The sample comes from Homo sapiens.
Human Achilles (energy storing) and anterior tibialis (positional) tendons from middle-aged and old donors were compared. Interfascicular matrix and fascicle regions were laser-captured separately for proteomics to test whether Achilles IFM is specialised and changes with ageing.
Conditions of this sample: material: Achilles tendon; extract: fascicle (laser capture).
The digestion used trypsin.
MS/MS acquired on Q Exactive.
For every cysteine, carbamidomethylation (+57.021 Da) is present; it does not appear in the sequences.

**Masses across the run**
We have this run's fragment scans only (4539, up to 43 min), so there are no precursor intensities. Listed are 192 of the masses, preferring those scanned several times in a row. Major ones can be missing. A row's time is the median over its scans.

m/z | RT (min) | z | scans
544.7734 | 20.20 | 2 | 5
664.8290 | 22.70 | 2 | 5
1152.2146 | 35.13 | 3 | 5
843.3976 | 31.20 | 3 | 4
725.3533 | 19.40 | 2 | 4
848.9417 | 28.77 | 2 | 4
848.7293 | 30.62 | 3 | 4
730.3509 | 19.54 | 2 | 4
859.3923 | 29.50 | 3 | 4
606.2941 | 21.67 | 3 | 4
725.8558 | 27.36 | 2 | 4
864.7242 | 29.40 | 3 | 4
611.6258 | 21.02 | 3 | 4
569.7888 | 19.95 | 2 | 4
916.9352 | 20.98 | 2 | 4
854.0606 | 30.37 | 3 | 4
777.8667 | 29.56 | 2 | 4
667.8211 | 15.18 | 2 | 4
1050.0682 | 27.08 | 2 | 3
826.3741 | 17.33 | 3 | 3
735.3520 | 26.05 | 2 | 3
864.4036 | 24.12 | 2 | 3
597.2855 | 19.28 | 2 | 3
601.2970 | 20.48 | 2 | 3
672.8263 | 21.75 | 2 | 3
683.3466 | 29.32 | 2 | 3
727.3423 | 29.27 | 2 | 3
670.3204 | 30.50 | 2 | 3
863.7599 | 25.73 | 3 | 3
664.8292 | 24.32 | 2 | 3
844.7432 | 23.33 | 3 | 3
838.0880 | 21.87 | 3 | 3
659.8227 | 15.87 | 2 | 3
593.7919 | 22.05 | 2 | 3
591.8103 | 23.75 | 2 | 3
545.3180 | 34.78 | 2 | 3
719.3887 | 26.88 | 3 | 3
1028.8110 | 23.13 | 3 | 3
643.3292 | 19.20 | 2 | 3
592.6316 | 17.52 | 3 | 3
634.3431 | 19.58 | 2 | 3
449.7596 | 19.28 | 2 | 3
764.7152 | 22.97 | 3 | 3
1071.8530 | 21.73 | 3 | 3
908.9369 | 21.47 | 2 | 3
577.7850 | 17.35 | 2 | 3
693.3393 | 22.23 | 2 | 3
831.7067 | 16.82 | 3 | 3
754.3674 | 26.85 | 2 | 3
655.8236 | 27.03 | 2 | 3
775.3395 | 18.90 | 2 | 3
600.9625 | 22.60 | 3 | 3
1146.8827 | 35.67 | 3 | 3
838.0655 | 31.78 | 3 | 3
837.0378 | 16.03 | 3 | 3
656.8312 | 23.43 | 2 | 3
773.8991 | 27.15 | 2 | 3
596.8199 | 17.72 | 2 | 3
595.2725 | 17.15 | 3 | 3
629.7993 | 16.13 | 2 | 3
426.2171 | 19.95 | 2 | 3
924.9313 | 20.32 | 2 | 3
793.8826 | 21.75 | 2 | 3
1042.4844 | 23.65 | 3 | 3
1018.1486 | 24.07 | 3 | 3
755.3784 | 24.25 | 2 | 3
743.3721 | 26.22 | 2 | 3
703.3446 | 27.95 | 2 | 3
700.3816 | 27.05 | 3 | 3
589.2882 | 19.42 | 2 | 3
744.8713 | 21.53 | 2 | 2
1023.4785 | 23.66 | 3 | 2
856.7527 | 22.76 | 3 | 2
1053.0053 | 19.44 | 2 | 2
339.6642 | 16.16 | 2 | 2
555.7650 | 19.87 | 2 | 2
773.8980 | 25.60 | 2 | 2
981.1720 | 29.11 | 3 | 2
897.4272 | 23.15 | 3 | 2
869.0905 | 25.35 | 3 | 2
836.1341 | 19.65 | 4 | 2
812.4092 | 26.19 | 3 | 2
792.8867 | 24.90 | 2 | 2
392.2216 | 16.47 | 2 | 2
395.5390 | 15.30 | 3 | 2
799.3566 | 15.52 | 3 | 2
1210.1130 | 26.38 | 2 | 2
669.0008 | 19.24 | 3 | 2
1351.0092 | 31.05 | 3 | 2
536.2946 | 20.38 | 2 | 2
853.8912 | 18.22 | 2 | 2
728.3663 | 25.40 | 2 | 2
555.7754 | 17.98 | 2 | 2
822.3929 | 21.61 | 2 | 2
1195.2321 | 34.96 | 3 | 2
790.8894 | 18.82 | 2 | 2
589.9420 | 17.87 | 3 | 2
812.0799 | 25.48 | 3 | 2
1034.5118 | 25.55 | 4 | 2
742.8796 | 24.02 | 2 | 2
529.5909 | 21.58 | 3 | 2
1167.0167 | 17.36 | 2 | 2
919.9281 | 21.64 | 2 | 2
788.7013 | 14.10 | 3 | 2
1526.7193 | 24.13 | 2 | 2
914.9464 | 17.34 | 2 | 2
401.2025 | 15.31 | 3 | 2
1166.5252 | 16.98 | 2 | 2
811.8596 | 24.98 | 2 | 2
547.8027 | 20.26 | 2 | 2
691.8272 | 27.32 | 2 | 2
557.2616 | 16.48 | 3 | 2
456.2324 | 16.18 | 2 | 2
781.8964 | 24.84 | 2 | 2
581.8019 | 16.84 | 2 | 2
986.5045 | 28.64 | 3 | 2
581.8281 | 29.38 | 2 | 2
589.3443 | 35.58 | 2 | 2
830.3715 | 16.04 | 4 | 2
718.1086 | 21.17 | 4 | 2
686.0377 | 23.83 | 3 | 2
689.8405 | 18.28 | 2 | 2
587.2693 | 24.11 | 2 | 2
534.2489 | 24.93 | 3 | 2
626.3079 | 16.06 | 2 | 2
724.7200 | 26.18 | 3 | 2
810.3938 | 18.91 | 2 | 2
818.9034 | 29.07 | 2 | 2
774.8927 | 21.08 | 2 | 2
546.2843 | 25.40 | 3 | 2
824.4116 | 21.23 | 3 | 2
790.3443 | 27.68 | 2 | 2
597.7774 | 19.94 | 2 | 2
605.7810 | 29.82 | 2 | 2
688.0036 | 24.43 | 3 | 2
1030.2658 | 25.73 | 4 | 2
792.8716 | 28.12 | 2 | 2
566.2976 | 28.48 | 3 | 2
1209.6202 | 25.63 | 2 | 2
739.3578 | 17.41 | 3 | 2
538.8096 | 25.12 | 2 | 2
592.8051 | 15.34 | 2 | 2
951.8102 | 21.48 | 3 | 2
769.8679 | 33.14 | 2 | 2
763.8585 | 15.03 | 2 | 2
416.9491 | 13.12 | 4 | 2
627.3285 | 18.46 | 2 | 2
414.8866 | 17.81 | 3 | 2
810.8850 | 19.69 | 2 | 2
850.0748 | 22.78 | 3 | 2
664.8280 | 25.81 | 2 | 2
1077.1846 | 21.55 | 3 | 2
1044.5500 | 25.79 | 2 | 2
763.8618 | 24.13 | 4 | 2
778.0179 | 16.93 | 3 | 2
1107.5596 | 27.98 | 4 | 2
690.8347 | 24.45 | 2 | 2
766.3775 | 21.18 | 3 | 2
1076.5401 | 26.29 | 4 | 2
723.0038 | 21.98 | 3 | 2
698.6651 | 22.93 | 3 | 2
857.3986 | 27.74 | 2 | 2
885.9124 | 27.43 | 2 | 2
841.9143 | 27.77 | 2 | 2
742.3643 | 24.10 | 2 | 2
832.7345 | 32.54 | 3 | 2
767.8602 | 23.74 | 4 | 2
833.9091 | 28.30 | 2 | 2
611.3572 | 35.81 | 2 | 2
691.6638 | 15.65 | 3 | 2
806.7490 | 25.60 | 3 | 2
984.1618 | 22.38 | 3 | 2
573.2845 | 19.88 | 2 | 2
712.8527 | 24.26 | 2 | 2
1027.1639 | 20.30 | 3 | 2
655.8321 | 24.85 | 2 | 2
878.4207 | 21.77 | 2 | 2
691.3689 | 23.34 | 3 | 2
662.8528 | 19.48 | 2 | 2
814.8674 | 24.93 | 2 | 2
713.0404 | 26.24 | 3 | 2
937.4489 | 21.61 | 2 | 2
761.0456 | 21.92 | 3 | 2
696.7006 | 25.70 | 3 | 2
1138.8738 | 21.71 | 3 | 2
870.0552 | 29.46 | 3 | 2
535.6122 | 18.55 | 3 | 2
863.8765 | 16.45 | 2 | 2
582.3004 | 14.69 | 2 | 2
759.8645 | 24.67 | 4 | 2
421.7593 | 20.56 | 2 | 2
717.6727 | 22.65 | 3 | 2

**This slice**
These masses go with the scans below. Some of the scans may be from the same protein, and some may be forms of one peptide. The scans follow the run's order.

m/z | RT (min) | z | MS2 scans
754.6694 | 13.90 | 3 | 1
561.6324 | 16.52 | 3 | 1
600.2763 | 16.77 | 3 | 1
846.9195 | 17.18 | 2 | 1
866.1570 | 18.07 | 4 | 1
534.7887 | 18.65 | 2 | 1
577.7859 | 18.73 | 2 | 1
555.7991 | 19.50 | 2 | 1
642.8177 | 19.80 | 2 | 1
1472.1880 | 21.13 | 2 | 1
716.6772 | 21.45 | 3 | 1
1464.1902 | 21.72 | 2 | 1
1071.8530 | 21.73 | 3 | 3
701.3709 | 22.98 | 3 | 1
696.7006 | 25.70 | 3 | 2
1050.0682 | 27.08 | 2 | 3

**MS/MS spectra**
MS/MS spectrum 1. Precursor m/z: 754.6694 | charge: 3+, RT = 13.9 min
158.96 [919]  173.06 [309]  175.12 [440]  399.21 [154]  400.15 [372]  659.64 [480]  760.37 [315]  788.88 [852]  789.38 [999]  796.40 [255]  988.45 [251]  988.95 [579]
Fragment assignments: 173.06 b2, 175.12 y1, 400.15 b4, 760.37 y14++, 788.88 y15++, 789.38 y15++ isotope, 796.40 y7, 988.45 y19++, 988.95 y19++ isotope
Peptide: DGNP[+15.9949]GNDGPP[+15.9949]GRDGQP[+15.9949]GHKGER, less likely
Protein: Collagen alpha-2(I) chain (COL1A2, P08123), if the peptide is right

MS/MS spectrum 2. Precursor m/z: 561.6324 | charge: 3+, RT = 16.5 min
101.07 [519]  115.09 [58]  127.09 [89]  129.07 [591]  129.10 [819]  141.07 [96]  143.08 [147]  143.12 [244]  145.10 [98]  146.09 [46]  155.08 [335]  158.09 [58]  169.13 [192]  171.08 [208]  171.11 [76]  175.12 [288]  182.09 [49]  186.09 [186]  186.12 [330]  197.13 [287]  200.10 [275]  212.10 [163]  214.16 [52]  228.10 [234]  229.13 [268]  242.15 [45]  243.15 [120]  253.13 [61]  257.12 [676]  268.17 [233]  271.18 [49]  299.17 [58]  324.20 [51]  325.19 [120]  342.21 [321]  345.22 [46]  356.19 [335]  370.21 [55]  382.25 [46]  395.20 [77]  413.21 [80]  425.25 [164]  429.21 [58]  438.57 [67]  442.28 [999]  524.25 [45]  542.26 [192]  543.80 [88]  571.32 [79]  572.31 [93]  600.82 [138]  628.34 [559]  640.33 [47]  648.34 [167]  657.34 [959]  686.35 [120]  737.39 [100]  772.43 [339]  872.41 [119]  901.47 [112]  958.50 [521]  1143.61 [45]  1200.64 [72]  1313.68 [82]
Fragment assignments: no ion series assigned
Peptide: no peptide assigned

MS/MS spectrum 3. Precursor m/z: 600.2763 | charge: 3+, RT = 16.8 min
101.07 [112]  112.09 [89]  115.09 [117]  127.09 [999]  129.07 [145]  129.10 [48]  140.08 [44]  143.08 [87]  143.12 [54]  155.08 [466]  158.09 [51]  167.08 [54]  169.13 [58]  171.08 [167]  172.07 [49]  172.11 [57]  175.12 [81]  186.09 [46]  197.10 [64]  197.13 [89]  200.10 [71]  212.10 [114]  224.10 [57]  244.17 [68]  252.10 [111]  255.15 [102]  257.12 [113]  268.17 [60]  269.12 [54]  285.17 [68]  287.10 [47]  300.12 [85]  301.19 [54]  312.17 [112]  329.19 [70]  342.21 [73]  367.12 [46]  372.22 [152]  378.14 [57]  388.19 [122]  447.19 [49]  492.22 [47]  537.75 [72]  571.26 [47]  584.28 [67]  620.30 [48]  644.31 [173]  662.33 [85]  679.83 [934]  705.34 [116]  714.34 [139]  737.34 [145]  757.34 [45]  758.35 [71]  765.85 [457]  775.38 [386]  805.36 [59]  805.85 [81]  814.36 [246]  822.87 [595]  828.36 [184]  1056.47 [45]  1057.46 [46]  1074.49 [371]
Fragment assignments: 101.07 AG-CO internal, 112.09 immonium R-NH3, 127.09 a2, 129.07 AG internal, 143.08 P[+15.9949]G-CO internal, 155.08 b2, 158.09 y1-NH3, 171.08 P[+15.9949]G internal, 172.07 NG internal, 175.12 y1, 212.10 PN internal, 252.10 b3-NH3, 269.12 b3, 285.17 AGR internal, 287.10 NGD internal, 300.12 P[+15.9949]GE internal, 388.19 y7++, 492.22 y4, 537.75 y10++, 644.31 y12++, 662.33 y6, 679.83 y13++, 705.34 y14-CH4SO++, 737.34 y14++, 757.34 y15-NH3++, 758.35 y7-NH3, 765.85 y15++, 775.38 y7, 814.36 y16-NH3++, 822.87 y16++, 1057.46 y10-NH3, 1074.49 y10
Peptide: GPNGDAGRP[+15.9949]GEP[+15.9949]GLM[+15.9949]GP[+15.9949]R, more likely than not
Protein: Collagen alpha-2(I) chain (COL1A2, P08123), if the peptide is right

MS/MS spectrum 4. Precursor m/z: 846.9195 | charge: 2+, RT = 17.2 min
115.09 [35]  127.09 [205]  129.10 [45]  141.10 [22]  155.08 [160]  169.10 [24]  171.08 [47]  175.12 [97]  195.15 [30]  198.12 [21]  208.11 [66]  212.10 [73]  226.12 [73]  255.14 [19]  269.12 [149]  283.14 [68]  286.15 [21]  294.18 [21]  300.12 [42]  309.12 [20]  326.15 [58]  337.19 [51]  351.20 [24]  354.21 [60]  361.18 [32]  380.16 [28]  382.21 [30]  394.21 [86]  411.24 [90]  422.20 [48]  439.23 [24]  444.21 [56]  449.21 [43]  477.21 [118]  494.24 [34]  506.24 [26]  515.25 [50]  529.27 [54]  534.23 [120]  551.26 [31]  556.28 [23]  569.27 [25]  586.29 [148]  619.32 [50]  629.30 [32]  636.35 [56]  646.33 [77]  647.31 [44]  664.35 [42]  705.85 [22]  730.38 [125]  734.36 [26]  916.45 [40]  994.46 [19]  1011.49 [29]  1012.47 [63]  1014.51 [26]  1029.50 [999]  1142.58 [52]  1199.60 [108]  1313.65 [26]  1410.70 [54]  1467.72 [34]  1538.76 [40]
Fragment assignments: no ion series assigned
Peptide: unidentified

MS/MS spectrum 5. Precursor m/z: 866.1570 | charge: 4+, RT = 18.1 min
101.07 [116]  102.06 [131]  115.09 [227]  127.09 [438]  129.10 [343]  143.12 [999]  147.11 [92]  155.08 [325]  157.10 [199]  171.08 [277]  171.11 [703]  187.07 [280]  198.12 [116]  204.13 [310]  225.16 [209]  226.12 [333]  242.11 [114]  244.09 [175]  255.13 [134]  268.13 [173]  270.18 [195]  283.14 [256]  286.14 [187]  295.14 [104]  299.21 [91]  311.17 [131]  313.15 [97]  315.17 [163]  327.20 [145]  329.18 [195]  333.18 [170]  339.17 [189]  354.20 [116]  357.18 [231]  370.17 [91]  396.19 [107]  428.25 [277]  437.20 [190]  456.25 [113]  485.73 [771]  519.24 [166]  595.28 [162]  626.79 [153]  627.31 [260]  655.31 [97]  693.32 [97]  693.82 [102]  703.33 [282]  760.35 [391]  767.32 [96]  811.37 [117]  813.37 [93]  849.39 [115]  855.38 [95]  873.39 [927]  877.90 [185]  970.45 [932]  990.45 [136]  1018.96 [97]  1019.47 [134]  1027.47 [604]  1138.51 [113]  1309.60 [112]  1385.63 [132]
Fragment assignments: 101.07 immonium Q, 102.06 immonium E, 127.09 GP-CO internal, 129.10 y1-H2O, 143.12 a2, 147.11 y1, 155.08 GP internal, 157.10 VG internal, 171.08 P[+15.9949]G internal, 171.11 b2, 187.07 GE internal, 198.12 PQ-CO internal, 204.13 y2, 226.12 PQ internal, 242.11 GPS internal, 268.13 P[+15.9949]GP internal, 270.18 b3, 283.14 GPQ internal, 286.14 VGE internal, 299.21 a4, 313.15 PAGS internal, 315.17 y3-H2O, 327.20 b4, 333.18 y3, 339.17 P[+15.9949]GPA internal, 396.19 QGPP[+15.9949] internal, 428.25 a5, 437.20 y9++, 456.25 b5, 485.73 y10++, 519.24 y5, 626.79 y13++, 655.31 y14++, 703.33 y7, 760.35 y8, 855.38 y9-H2O, 873.39 y9, 970.45 y10, 1027.47 y11, 1138.51 y12-NH3, 1309.60 y14
Peptide: GLVGEP[+15.9949]GPAGSKGESGNKGEP[+15.9949]GSAGPQGPP[+15.9949]GPSGEEGK, less likely; else GLVGEP[+15.9949]GP[+15.9949]AGSKGESGNKGEPGSAGPQGPP[+15.9949]GPSGEEGK, less likely
The doubt is over which residue is modified.
Protein: Collagen alpha-2(I) chain (COL1A2, P08123), if the peptide is right

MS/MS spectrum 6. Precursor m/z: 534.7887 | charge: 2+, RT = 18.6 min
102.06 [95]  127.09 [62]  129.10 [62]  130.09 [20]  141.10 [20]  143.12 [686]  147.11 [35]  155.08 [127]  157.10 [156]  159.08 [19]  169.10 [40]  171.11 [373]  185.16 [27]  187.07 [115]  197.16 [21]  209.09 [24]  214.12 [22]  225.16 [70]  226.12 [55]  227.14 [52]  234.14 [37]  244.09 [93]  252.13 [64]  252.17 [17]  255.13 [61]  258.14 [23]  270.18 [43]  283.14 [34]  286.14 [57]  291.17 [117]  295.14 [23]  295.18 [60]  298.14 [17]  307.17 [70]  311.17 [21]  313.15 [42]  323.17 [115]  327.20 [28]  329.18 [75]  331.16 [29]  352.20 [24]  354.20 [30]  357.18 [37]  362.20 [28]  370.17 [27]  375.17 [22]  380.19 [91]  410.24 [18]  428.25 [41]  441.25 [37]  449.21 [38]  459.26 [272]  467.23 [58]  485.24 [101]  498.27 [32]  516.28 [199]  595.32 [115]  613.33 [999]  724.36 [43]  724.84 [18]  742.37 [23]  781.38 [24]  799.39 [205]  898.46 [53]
Fragment assignments: 102.06 immonium E, 127.09 PG-CO internal, 129.10 y1-H2O, 130.09 y1-NH3, 141.10 PA-CO internal, 143.12 a2, 147.11 y1, 155.08 PG internal, 157.10 VG internal, 159.08 GE-CO internal, 169.10 PA internal, 171.11 b2, 187.07 GE internal, 226.12 GPA internal, 234.14 y2, 252.13 PGP internal, 252.17 b3-H2O, 270.18 b3, 283.14 GPAG internal, 286.14 VGE internal, 291.17 y3, 307.17 y7++, 313.15 PAGS internal, 323.17 PGPA internal, 327.20 b4, 362.20 y4, 380.19 PGPAG internal, 441.25 y5-H2O, 459.26 y5, 467.23 PGPAGS internal, 498.27 y6-H2O, 516.28 y6, 595.32 y7-H2O, 613.33 y7, 724.36 y8-H2O, 742.37 y8, 781.38 y9-H2O, 799.39 y9, 898.46 y10
Peptide: GLVGEPGPAGSK, more likely than not; else GIVGEPGPAGSK, less likely
Mass alone cannot separate the I and L versions.
Protein: Collagen alpha-2(I) chain (COL1A2, P08123)

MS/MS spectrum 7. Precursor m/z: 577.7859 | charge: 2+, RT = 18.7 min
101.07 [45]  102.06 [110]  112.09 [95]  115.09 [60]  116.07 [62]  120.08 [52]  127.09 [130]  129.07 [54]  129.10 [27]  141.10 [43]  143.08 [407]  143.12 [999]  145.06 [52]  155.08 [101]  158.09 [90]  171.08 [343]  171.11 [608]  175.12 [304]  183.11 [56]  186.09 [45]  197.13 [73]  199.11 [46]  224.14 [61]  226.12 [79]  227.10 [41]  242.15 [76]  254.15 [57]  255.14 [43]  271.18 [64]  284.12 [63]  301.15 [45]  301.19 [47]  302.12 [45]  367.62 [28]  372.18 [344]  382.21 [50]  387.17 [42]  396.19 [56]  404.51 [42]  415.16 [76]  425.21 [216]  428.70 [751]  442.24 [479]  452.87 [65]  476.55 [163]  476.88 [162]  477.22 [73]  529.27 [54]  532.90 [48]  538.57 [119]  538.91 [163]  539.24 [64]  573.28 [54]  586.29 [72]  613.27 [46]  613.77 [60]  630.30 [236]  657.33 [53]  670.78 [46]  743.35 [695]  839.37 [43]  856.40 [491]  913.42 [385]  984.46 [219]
Fragment assignments: 101.07 AG-CO internal, 112.09 immonium R-NH3, 127.09 GP-CO internal, 129.07 AG internal, 143.08 GP[+15.9949]-CO internal, 143.12 a2, 155.08 GP internal, 158.09 y1-NH3, 171.08 GP[+15.9949] internal, 171.11 b2, 175.12 y1, 199.11 P[+15.9949]P[+15.9949]-CO internal, 224.14 b3-H2O, 227.10 P[+15.9949]P[+15.9949] internal, 242.15 b3, 255.14 y2-NH3, 284.12 GP[+15.9949]P[+15.9949] internal, 302.12 P[+15.9949]GM internal, 372.18 y7++, 415.16 P[+15.9949]P[+15.9949]GM internal, 425.21 y4-NH3, 428.70 y8++, 442.24 y4, 573.28 y5, 630.30 y6, 743.35 y7, 839.37 y8-NH3, 856.40 y8, 913.42 y9, 984.46 y10
Peptide: GLAGP[+15.9949]P[+15.9949]GMP[+15.9949]GPR, more likely than not
Protein: Collagen alpha-1(III) chain (COL3A1, P02461), if the peptide is right

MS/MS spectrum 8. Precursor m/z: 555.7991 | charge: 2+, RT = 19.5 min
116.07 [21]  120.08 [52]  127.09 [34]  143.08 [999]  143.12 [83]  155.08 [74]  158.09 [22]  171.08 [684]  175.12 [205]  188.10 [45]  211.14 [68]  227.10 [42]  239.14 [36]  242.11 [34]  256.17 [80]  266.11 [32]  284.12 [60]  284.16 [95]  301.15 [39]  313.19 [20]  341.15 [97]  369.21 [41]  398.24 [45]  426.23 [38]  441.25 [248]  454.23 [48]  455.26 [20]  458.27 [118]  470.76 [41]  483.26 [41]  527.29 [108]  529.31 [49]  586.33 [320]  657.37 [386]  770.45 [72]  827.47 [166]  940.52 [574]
Fragment assignments: 143.08 a2, 158.09 y1-NH3, 171.08 b2, 175.12 y1, 227.10 P[+15.9949]P[+15.9949] internal, 242.11 GAP[+15.9949] internal, 266.11 b3-H2O, 284.12 b3, 284.16 P[+15.9949]GL internal, 313.19 LAGA internal, 341.15 b4, 426.23 a5, 441.25 y4-NH3, 454.23 b5, 458.27 y4, 470.76 y10++, 483.26 P[+15.9949]GLAGA internal, 527.29 y11++, 529.31 y5, 586.33 y6, 657.37 y7, 770.45 y8, 827.47 y9, 940.52 y10
Peptide: GP[+15.9949]P[+15.9949]GLAGAP[+15.9949]GLR, more likely than not
Protein: Collagen alpha-1(III) chain (COL3A1, P02461), if the peptide is right

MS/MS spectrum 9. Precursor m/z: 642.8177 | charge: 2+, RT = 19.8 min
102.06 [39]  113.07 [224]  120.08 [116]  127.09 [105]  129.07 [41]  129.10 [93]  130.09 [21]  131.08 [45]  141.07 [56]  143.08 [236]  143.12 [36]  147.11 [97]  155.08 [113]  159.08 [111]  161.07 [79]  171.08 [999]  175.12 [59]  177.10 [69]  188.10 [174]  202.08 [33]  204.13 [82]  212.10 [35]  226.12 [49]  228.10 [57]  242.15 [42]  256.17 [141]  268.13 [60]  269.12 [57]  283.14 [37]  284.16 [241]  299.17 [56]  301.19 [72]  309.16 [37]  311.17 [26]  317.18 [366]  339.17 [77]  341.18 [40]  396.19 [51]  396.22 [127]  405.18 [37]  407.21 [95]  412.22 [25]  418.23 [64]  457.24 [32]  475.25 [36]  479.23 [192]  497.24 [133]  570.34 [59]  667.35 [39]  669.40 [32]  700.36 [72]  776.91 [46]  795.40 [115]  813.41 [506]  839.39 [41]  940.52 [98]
Fragment assignments: 129.10 y1-H2O, 130.09 y1-NH3, 147.11 y1, 161.07 a2, 204.13 y2, 226.12 GPA internal, 268.13 P[+15.9949]GP internal, 283.14 GPAG internal, 284.16 P[+15.9949]GL internal, 299.17 y3-H2O, 317.18 y3, 339.17 P[+15.9949]GPA internal, 341.18 GLP[+15.9949]G internal, 396.19 P[+15.9949]GPAG internal, 407.21 y9++, 418.23 y4, 457.24 y5-H2O, 475.25 y5, 497.24 P[+15.9949]GPAGT internal, 700.36 y8, 795.40 y9-H2O, 813.41 y9
Peptide: GMP[+15.9949]GLP[+15.9949]GPAGTP[+15.9949]GK, more likely than not
Protein: Collagen alpha-2(V) chain (COL5A2, P05997), if the peptide is right

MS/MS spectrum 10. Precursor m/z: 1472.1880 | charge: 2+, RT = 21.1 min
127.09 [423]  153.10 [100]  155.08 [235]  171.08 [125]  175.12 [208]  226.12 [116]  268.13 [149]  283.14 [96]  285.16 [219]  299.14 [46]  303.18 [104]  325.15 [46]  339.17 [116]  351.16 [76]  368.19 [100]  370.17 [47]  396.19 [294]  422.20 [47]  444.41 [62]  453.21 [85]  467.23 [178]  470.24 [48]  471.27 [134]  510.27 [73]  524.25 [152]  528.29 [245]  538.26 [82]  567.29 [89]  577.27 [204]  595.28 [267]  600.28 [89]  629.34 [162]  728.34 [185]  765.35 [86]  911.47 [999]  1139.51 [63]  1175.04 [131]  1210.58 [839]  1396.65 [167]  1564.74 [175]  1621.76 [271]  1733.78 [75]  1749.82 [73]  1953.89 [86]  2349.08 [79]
Fragment assignments: 127.09 a2, 155.08 b2, 171.08 P[+15.9949]G internal, 175.12 y1, 226.12 PQ internal, 268.13 b3, 283.14 GPQ internal, 299.14 GAP[+15.9949]G internal, 303.18 y3, 325.15 b4, 339.17 PP[+15.9949]GA internal, 368.19 a5, 370.17 P[+15.9949]GAAG internal, 396.19 b5, 453.21 P[+15.9949]GPQG internal, 467.23 b6, 471.27 y5, 524.25 b7, 528.29 y6, 538.26 PGQTGP internal, 567.29 a8, 577.27 b8-H2O, 595.28 b8, 600.28 P[+15.9949]GPQGF internal, 629.34 y7, 765.35 b10, 911.47 y10, 1175.04 y25++, 1210.58 y13, 1396.65 y15, 1564.74 y17, 1621.76 y18, 1733.78 b20, 1749.82 y19, 1953.89 y21, 2349.08 y25
Peptide: GPP[+15.9949]GAAGAP[+15.9949]GPQGFQGPAGEP[+15.9949]GEPGQTGPAGAR, more likely than not
Protein: Collagen alpha-2(I) chain (COL1A2, P08123), if the peptide is right

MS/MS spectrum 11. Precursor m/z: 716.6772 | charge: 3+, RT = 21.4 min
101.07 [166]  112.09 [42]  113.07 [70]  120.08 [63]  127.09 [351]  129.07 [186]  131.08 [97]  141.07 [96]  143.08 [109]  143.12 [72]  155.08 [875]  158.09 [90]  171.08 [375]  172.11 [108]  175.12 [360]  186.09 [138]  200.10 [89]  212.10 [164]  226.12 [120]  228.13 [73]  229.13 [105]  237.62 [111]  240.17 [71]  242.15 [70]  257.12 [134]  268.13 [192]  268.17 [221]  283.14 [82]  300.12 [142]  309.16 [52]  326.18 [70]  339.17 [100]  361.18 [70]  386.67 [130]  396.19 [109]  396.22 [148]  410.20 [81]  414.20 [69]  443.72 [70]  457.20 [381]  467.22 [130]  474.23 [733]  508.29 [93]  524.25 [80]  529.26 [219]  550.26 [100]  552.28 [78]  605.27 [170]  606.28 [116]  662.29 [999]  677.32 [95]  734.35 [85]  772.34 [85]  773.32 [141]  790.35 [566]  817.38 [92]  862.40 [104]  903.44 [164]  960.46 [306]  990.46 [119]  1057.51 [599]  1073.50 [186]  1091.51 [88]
Fragment assignments: 101.07 a2, 112.09 immonium R-NH3, 127.09 GP-CO internal, 129.07 b2, 143.08 AA internal, 155.08 GP internal, 158.09 y1-NH3, 171.08 P[+15.9949]G internal, 172.11 a3, 175.12 y1, 186.09 QG internal, 200.10 b3, 226.12 AGP internal, 229.13 a4, 237.62 y4++, 242.15 LQ internal, 257.12 b4, 268.13 GPP[+15.9949] internal, 268.17 PGL internal, 300.12 P[+15.9949]GE internal, 339.17 AGPP[+15.9949] internal, 361.18 y3, 386.67 y7-H2O++, 396.22 PGLQ internal, 410.20 PP[+15.9949]GAA internal, 457.20 y4-NH3, 467.22 b6, 474.23 y4, 524.25 b7, 529.26 y10++, 605.27 y5, 662.29 y6, 734.35 b9, 772.34 y7-H2O, 773.32 y7-NH3, 790.35 y7, 862.40 b11, 903.44 y8, 960.46 y9, 990.46 b13, 1057.51 y10, 1073.50 b14-H2O, 1091.51 b14
Peptide: GAAGPP[+15.9949]GPP[+15.9949]GAAGTPGLQGMP[+15.9949]GER, more likely than not
Protein: Collagen alpha-1(III) chain (COL3A1, P02461), if the peptide is right

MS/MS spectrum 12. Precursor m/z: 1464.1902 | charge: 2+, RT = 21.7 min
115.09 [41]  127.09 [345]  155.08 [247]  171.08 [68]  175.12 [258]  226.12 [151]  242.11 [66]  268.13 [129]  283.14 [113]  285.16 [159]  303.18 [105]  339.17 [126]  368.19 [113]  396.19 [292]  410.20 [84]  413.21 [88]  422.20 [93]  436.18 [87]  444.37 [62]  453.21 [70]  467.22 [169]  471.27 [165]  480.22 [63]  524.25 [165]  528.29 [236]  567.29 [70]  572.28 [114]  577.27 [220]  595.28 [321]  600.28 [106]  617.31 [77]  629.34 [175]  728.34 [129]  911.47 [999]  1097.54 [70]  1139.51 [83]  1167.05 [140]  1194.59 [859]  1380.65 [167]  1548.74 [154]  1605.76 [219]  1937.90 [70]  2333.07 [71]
Fragment assignments: 127.09 a2, 155.08 b2, 171.08 P[+15.9949]G internal, 175.12 y1, 226.12 PQ internal, 242.11 P[+15.9949]GA internal, 268.13 b3, 283.14 GPQ internal, 303.18 y3, 339.17 PP[+15.9949]GA internal, 368.19 a5, 396.19 b5, 410.20 PP[+15.9949]GAA internal, 453.21 P[+15.9949]GPQG internal, 467.22 b6, 471.27 y5, 524.25 b7, 528.29 y6, 567.29 a8, 577.27 b8-H2O, 595.28 b8, 600.28 P[+15.9949]GPQGF internal, 629.34 y7, 911.47 y10, 1097.54 y12, 1167.05 y25++, 1194.59 y13, 1380.65 y15, 1548.74 y17, 1605.76 y18, 1937.90 y21
Peptide: GPP[+15.9949]GAAGAP[+15.9949]GPQGFQGPAGEPGEPGQTGPAGAR, about even; else GP[+15.9949]PGAAGAP[+15.9949]GPQGFQGPAGEPGEPGQTGPAGAR, less likely
The doubt is over which residue is modified.
Protein: Collagen alpha-2(I) chain (COL1A2, P08123), if the peptide is right

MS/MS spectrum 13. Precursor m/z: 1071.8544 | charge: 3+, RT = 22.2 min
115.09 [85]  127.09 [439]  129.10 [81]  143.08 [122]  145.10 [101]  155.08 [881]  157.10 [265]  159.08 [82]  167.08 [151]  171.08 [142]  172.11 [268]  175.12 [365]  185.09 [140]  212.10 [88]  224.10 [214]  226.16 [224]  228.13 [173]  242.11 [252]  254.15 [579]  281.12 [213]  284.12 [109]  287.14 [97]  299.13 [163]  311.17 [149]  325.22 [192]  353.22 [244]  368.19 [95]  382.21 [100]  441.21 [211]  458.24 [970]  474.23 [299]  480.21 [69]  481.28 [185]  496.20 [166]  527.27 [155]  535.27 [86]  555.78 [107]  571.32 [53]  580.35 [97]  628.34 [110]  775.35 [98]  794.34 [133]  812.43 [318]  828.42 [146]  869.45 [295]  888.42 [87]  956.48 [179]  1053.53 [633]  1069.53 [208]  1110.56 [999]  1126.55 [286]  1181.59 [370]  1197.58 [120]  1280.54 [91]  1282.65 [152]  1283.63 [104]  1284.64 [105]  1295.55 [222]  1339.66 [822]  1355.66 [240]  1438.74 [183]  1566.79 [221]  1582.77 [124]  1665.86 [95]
Fragment assignments: 127.09 a2, 129.10 GV-CO internal, 143.08 GP[+15.9949]-CO internal, 155.08 b2, 157.10 GV internal, 159.08 GT internal, 167.08 PS-H2O internal, 171.08 GP[+15.9949] internal, 175.12 y1, 185.09 PS internal, 224.10 b3-H2O, 228.13 VGA internal, 242.11 b3, 281.12 b4-H2O, 284.12 GP[+15.9949]P[+15.9949] internal, 287.14 y2-NH3, 299.13 b4, 441.21 y4-NH3, 458.24 y4, 496.20 P[+15.9949]P[+15.9949]GPD internal, 527.27 y11++, 555.78 y12++, 571.32 y5, 628.34 y6, 794.34 b9, 812.43 y8, 869.45 y9, 888.42 b20++, 956.48 y10, 1053.53 y11, 1110.56 y12, 1181.59 y13, 1282.65 y14, 1339.66 y15, 1438.74 y16, 1566.79 y18, 1665.86 y19
Peptide: GPSGP[+15.9949]P[+15.9949]GPDGNKGEP[+15.9949]GVVGAVGTAGPSGPSGLPGER, less likely; else GPSGPP[+15.9949]GP[+15.9949]DGNKGEP[+15.9949]GVVGAVGTAGPSGPSGLPGER, less likely; else GPSGP[+15.9949]P[+15.9949]GP[+15.9949]DGNKGEPGVVGAVGTAGPSGPSGLPGER, less likely
The doubt is over which residue is modified.
Protein: Collagen alpha-2(I) chain (COL1A2, P08123), if the peptide is right

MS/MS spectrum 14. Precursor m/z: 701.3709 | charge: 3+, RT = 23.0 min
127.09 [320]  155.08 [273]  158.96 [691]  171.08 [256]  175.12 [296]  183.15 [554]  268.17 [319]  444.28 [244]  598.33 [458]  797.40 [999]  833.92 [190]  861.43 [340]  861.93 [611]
Fragment assignments: 127.09 GP-CO internal, 155.08 GP internal, 171.08 P[+15.9949]G internal, 175.12 y1, 268.17 b3, 598.33 y12++, 797.40 y16++, 861.43 y18++, 861.93 y18++ isotope
Peptide: LGPLGAPGEDGRP[+15.9949]GPP[+15.9949]GSIGIR, less likely
Protein: Collagen alpha-2(V) chain (COL5A2, P05997), if the peptide is right

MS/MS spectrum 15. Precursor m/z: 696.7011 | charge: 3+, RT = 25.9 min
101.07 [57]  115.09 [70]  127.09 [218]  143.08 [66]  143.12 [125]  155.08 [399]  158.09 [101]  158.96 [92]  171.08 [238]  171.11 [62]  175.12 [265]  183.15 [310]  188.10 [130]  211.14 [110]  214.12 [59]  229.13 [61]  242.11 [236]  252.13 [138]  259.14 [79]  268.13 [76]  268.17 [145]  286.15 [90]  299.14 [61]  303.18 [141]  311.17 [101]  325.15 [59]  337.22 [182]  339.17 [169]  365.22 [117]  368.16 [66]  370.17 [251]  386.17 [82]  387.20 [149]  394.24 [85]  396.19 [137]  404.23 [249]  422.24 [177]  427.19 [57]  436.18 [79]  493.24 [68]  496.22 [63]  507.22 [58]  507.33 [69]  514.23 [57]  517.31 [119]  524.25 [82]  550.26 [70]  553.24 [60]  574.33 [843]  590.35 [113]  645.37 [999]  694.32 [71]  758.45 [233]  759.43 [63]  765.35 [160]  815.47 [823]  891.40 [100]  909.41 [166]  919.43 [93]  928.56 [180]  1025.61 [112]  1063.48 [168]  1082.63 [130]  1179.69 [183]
Fragment assignments: 101.07 immonium Q, 127.09 GP-CO internal, 143.08 P[+15.9949]G-CO internal, 143.12 LG-CO internal, 155.08 GP internal, 158.09 y1-NH3, 171.08 P[+15.9949]G internal, 171.11 LG internal, 175.12 y1, 183.15 PL-CO internal, 211.14 PL internal, 229.13 y2-NH3, 242.11 P[+15.9949]GA internal, 252.13 PGP internal, 268.13 GPP[+15.9949] internal, 268.17 GPL internal, 286.15 y3-NH3, 303.18 y3, 325.15 GPP[+15.9949]G internal, 339.17 PP[+15.9949]GA internal, 365.22 PGPL internal, 368.16 b5-H2O, 370.17 P[+15.9949]GAQ internal, 386.17 b5, 387.20 y4-NH3, 396.19 QGPP[+15.9949] internal, 404.23 y4, 422.24 PGPLG internal, 427.19 P[+15.9949]GAQG internal, 493.24 PP[+15.9949]GAPG internal, 496.22 b6-H2O, 514.23 b6, 517.31 y5, 524.25 P[+15.9949]GAQGP internal, 553.24 b7-H2O, 574.33 y6, 590.35 y13++, 645.37 y7, 758.45 y8, 759.43 y17++, 815.47 y9, 891.40 b11-H2O, 909.41 b11, 928.56 y10, 1025.61 y11, 1063.48 b13, 1082.63 y12, 1179.69 y13
Peptide: GSP[+15.9949]GAQGPP[+15.9949]GAPGPLGIAGITGAR, about even
Protein: Collagen alpha-1(III) chain (COL3A1, P02461), if the peptide is right

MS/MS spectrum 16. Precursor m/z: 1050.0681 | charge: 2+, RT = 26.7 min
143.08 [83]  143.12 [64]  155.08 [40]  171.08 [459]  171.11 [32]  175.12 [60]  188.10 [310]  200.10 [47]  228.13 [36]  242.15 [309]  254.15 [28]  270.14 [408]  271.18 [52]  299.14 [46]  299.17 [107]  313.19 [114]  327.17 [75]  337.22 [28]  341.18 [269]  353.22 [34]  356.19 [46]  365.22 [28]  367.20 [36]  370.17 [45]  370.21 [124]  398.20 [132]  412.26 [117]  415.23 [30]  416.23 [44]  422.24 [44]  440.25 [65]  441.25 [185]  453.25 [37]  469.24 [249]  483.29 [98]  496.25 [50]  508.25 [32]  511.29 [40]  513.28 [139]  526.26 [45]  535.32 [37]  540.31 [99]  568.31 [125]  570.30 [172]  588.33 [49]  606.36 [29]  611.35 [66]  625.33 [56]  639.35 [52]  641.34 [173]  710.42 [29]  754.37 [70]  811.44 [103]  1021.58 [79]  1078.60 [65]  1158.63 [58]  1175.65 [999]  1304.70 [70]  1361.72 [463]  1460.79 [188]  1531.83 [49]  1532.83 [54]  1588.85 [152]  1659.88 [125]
Fragment assignments: 143.08 P[+15.9949]G-CO internal, 143.12 a2, 155.08 PG internal, 171.08 P[+15.9949]G internal, 171.11 b2, 175.12 y1, 200.10 AGA internal, 228.13 GVA internal, 242.15 GIA internal, 270.14 P[+15.9949]GV internal, 299.17 VAGA internal, 313.19 a4, 341.18 b4, 365.22 PGPL internal, 398.20 P[+15.9949]GVAG internal, 412.26 a5, 416.23 y4, 422.24 b5-H2O, 440.25 b5, 469.24 P[+15.9949]GVAGA internal, 483.29 a6, 496.25 y5-NH3, 511.29 b6, 513.28 y5, 535.32 PGPLGI internal, 540.31 a7, 568.31 b7, 570.30 y6, 588.33 y13++, 611.35 a8, 639.35 b8, 641.34 y7, 811.44 y9, 1021.58 y11, 1078.60 y12, 1158.63 y13-NH3, 1175.65 y13, 1304.70 y14, 1361.72 y15, 1460.79 y16, 1531.83 y17, 1532.83 y17 isotope, 1588.85 y18, 1659.88 y19
Peptide: GLP[+15.9949]GVAGAVGEPGPLGIAGPP[+15.9949]GAR, more likely than not
Protein: Collagen alpha-2(I) chain (COL1A2, P08123), if the peptide is right

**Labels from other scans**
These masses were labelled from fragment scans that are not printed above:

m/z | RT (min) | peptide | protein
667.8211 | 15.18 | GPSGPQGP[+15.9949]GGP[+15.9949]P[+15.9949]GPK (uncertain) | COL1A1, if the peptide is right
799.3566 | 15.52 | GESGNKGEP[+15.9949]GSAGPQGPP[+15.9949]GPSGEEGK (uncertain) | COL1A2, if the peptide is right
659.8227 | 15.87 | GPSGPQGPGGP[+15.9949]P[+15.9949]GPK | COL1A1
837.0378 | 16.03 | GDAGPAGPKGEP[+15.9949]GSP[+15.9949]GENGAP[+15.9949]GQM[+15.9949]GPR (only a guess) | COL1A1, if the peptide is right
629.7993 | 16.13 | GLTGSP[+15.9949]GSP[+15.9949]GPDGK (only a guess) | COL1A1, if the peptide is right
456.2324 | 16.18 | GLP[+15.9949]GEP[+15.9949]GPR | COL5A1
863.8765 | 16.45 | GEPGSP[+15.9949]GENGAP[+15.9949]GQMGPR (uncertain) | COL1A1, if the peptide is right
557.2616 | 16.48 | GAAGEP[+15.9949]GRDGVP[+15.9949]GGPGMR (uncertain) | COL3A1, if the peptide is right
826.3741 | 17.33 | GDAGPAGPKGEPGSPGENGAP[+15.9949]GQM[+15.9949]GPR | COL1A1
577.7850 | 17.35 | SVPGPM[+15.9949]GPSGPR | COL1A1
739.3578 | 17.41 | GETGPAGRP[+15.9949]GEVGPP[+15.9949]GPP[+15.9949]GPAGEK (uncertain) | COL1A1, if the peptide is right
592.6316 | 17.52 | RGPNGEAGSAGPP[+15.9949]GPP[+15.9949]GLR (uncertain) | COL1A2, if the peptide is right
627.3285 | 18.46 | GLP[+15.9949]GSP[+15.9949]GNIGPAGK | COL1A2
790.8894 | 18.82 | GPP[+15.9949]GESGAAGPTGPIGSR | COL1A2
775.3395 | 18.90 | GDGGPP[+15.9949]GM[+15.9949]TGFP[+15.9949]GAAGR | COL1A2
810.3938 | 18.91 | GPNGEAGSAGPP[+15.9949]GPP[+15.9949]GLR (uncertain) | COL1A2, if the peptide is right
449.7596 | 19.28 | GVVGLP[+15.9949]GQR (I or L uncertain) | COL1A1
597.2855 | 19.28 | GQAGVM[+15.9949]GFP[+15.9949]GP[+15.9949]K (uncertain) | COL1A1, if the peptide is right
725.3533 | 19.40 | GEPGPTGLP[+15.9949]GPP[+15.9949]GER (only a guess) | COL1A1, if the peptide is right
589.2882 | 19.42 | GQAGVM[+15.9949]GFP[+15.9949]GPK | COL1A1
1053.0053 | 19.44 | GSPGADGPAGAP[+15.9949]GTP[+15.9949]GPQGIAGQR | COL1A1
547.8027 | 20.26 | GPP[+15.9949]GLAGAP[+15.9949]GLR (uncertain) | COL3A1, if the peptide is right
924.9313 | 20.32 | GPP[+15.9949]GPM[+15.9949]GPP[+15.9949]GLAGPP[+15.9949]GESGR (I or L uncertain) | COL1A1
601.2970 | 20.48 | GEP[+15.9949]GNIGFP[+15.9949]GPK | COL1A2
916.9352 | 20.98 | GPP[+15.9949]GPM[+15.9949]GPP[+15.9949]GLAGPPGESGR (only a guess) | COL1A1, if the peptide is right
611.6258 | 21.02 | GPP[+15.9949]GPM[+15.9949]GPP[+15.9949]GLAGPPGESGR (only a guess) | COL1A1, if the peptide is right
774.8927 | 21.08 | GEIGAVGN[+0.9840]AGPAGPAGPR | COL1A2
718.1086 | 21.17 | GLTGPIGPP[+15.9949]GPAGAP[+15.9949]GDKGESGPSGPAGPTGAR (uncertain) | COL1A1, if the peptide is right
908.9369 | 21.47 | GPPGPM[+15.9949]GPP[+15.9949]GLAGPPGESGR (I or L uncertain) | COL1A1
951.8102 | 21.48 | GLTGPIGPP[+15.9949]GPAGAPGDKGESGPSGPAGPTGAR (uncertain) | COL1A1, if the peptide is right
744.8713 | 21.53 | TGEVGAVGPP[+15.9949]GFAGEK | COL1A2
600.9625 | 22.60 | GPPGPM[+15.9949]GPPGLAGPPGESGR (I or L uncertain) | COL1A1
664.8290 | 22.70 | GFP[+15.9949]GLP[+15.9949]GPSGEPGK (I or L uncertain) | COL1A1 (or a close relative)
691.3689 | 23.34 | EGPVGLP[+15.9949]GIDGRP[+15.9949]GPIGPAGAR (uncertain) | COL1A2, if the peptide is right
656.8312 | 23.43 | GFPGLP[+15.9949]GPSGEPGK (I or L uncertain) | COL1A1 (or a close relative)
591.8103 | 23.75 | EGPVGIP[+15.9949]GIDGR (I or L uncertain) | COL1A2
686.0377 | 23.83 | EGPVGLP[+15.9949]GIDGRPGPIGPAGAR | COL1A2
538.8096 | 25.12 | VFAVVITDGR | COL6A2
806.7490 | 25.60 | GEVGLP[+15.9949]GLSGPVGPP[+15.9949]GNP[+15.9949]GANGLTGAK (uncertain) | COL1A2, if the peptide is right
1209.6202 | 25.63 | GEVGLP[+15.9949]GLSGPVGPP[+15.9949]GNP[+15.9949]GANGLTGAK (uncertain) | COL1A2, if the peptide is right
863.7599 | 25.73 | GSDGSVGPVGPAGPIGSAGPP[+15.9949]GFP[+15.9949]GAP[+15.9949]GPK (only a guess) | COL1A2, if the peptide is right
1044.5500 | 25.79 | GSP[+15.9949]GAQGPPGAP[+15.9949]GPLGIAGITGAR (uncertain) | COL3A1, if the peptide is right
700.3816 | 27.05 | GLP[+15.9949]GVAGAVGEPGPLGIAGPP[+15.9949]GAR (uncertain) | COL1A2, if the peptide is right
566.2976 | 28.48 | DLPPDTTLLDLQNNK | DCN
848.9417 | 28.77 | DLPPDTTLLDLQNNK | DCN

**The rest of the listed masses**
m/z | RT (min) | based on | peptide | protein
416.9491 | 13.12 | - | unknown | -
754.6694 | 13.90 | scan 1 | DGNP[+15.9949]GNDGPP[+15.9949]GRDGQP[+15.9949]GHKGER (only a guess) | COL1A2, if the peptide is right
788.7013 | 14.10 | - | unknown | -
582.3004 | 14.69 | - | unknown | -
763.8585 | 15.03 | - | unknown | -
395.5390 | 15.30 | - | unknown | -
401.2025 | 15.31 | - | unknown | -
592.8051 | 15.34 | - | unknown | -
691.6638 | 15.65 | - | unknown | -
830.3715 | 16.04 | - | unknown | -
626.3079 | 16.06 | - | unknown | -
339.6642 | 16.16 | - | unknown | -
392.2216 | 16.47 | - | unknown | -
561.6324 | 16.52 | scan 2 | unknown | -
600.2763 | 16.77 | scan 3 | GPNGDAGRP[+15.9949]GEP[+15.9949]GLM[+15.9949]GP[+15.9949]R (uncertain) | COL1A2, if the peptide is right
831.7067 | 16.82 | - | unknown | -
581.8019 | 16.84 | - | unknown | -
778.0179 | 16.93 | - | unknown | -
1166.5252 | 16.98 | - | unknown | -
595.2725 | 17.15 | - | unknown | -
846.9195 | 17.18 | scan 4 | unknown | -
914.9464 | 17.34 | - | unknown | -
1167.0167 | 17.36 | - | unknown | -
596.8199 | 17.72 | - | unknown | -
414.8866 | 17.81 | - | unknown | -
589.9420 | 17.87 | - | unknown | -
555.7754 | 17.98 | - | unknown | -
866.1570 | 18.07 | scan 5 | GLVGEP[+15.9949]GPAGSKGESGNKGEP[+15.9949]GSAGPQGPP[+15.9949]GPSGEEGK (only a guess) | COL1A2, if the peptide is right
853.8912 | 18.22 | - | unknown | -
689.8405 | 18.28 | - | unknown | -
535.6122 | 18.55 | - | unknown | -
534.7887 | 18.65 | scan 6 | GLVGEPGPAGSK (I or L uncertain) | COL1A2
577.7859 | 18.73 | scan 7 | GLAGP[+15.9949]P[+15.9949]GMP[+15.9949]GPR (uncertain) | COL3A1, if the peptide is right
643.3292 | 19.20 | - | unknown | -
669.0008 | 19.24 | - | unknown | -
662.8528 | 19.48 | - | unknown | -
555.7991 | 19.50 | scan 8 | GP[+15.9949]P[+15.9949]GLAGAP[+15.9949]GLR (uncertain) | COL3A1, if the peptide is right
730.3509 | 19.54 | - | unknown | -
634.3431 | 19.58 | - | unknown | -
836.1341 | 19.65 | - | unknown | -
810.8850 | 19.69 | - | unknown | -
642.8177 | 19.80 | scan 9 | GMP[+15.9949]GLP[+15.9949]GPAGTP[+15.9949]GK (uncertain) | COL5A2, if the peptide is right
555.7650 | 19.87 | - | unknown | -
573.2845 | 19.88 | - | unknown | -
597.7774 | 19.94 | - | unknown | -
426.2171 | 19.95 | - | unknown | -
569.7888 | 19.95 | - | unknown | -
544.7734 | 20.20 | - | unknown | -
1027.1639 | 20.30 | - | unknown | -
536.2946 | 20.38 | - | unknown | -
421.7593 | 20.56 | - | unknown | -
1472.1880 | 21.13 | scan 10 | GPP[+15.9949]GAAGAP[+15.9949]GPQGFQGPAGEP[+15.9949]GEPGQTGPAGAR (uncertain) | COL1A2, if the peptide is right
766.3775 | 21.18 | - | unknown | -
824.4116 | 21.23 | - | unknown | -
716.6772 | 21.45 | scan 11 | GAAGPP[+15.9949]GPP[+15.9949]GAAGTPGLQGMP[+15.9949]GER (uncertain) | COL3A1, if the peptide is right
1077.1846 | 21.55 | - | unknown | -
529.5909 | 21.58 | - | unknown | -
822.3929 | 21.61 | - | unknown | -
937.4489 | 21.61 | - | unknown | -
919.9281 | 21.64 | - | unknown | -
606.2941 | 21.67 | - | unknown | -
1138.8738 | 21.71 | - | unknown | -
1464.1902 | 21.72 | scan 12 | GPP[+15.9949]GAAGAP[+15.9949]GPQGFQGPAGEPGEPGQTGPAGAR (uncertain) | COL1A2, if the peptide is right
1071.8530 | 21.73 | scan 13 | GPSGP[+15.9949]P[+15.9949]GPDGNKGEP[+15.9949]GVVGAVGTAGPSGPSGLPGER (only a guess) | COL1A2, if the peptide is right
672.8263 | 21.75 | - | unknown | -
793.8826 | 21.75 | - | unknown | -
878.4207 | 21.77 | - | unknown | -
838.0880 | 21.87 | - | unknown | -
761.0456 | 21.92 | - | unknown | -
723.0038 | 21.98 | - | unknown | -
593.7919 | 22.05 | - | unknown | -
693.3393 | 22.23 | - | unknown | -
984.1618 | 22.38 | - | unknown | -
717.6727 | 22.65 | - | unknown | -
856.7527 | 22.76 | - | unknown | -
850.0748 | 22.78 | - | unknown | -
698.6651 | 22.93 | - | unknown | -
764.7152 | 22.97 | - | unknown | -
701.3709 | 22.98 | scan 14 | LGPLGAPGEDGRP[+15.9949]GPP[+15.9949]GSIGIR (only a guess) | COL5A2, if the peptide is right
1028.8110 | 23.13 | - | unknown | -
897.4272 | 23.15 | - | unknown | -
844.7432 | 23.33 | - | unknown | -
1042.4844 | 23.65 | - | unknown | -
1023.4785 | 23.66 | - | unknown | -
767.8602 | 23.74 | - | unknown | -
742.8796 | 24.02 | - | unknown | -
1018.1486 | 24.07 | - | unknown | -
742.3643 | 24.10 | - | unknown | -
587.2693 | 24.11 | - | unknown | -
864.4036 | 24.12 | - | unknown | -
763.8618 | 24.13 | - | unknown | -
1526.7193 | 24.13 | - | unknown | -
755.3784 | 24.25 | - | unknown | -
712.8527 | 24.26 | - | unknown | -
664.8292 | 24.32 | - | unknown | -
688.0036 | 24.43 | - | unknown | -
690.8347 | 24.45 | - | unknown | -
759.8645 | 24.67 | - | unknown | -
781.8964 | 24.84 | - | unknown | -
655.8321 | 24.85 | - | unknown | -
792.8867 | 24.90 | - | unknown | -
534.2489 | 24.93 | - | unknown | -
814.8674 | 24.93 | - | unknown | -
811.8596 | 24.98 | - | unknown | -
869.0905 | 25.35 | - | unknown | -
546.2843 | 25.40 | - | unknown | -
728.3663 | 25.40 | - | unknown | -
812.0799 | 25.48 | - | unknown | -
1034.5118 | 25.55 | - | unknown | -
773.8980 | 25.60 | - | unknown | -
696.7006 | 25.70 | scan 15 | GSP[+15.9949]GAQGPP[+15.9949]GAPGPLGIAGITGAR (uncertain) | COL3A1, if the peptide is right
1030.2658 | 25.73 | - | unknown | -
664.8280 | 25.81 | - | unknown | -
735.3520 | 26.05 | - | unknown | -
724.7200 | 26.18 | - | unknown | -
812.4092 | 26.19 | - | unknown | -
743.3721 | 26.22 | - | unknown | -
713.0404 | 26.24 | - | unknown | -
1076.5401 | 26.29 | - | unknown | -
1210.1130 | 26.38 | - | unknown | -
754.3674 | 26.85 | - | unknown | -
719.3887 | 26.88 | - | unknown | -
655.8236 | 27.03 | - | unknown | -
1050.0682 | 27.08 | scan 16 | GLP[+15.9949]GVAGAVGEPGPLGIAGPP[+15.9949]GAR (uncertain) | COL1A2, if the peptide is right
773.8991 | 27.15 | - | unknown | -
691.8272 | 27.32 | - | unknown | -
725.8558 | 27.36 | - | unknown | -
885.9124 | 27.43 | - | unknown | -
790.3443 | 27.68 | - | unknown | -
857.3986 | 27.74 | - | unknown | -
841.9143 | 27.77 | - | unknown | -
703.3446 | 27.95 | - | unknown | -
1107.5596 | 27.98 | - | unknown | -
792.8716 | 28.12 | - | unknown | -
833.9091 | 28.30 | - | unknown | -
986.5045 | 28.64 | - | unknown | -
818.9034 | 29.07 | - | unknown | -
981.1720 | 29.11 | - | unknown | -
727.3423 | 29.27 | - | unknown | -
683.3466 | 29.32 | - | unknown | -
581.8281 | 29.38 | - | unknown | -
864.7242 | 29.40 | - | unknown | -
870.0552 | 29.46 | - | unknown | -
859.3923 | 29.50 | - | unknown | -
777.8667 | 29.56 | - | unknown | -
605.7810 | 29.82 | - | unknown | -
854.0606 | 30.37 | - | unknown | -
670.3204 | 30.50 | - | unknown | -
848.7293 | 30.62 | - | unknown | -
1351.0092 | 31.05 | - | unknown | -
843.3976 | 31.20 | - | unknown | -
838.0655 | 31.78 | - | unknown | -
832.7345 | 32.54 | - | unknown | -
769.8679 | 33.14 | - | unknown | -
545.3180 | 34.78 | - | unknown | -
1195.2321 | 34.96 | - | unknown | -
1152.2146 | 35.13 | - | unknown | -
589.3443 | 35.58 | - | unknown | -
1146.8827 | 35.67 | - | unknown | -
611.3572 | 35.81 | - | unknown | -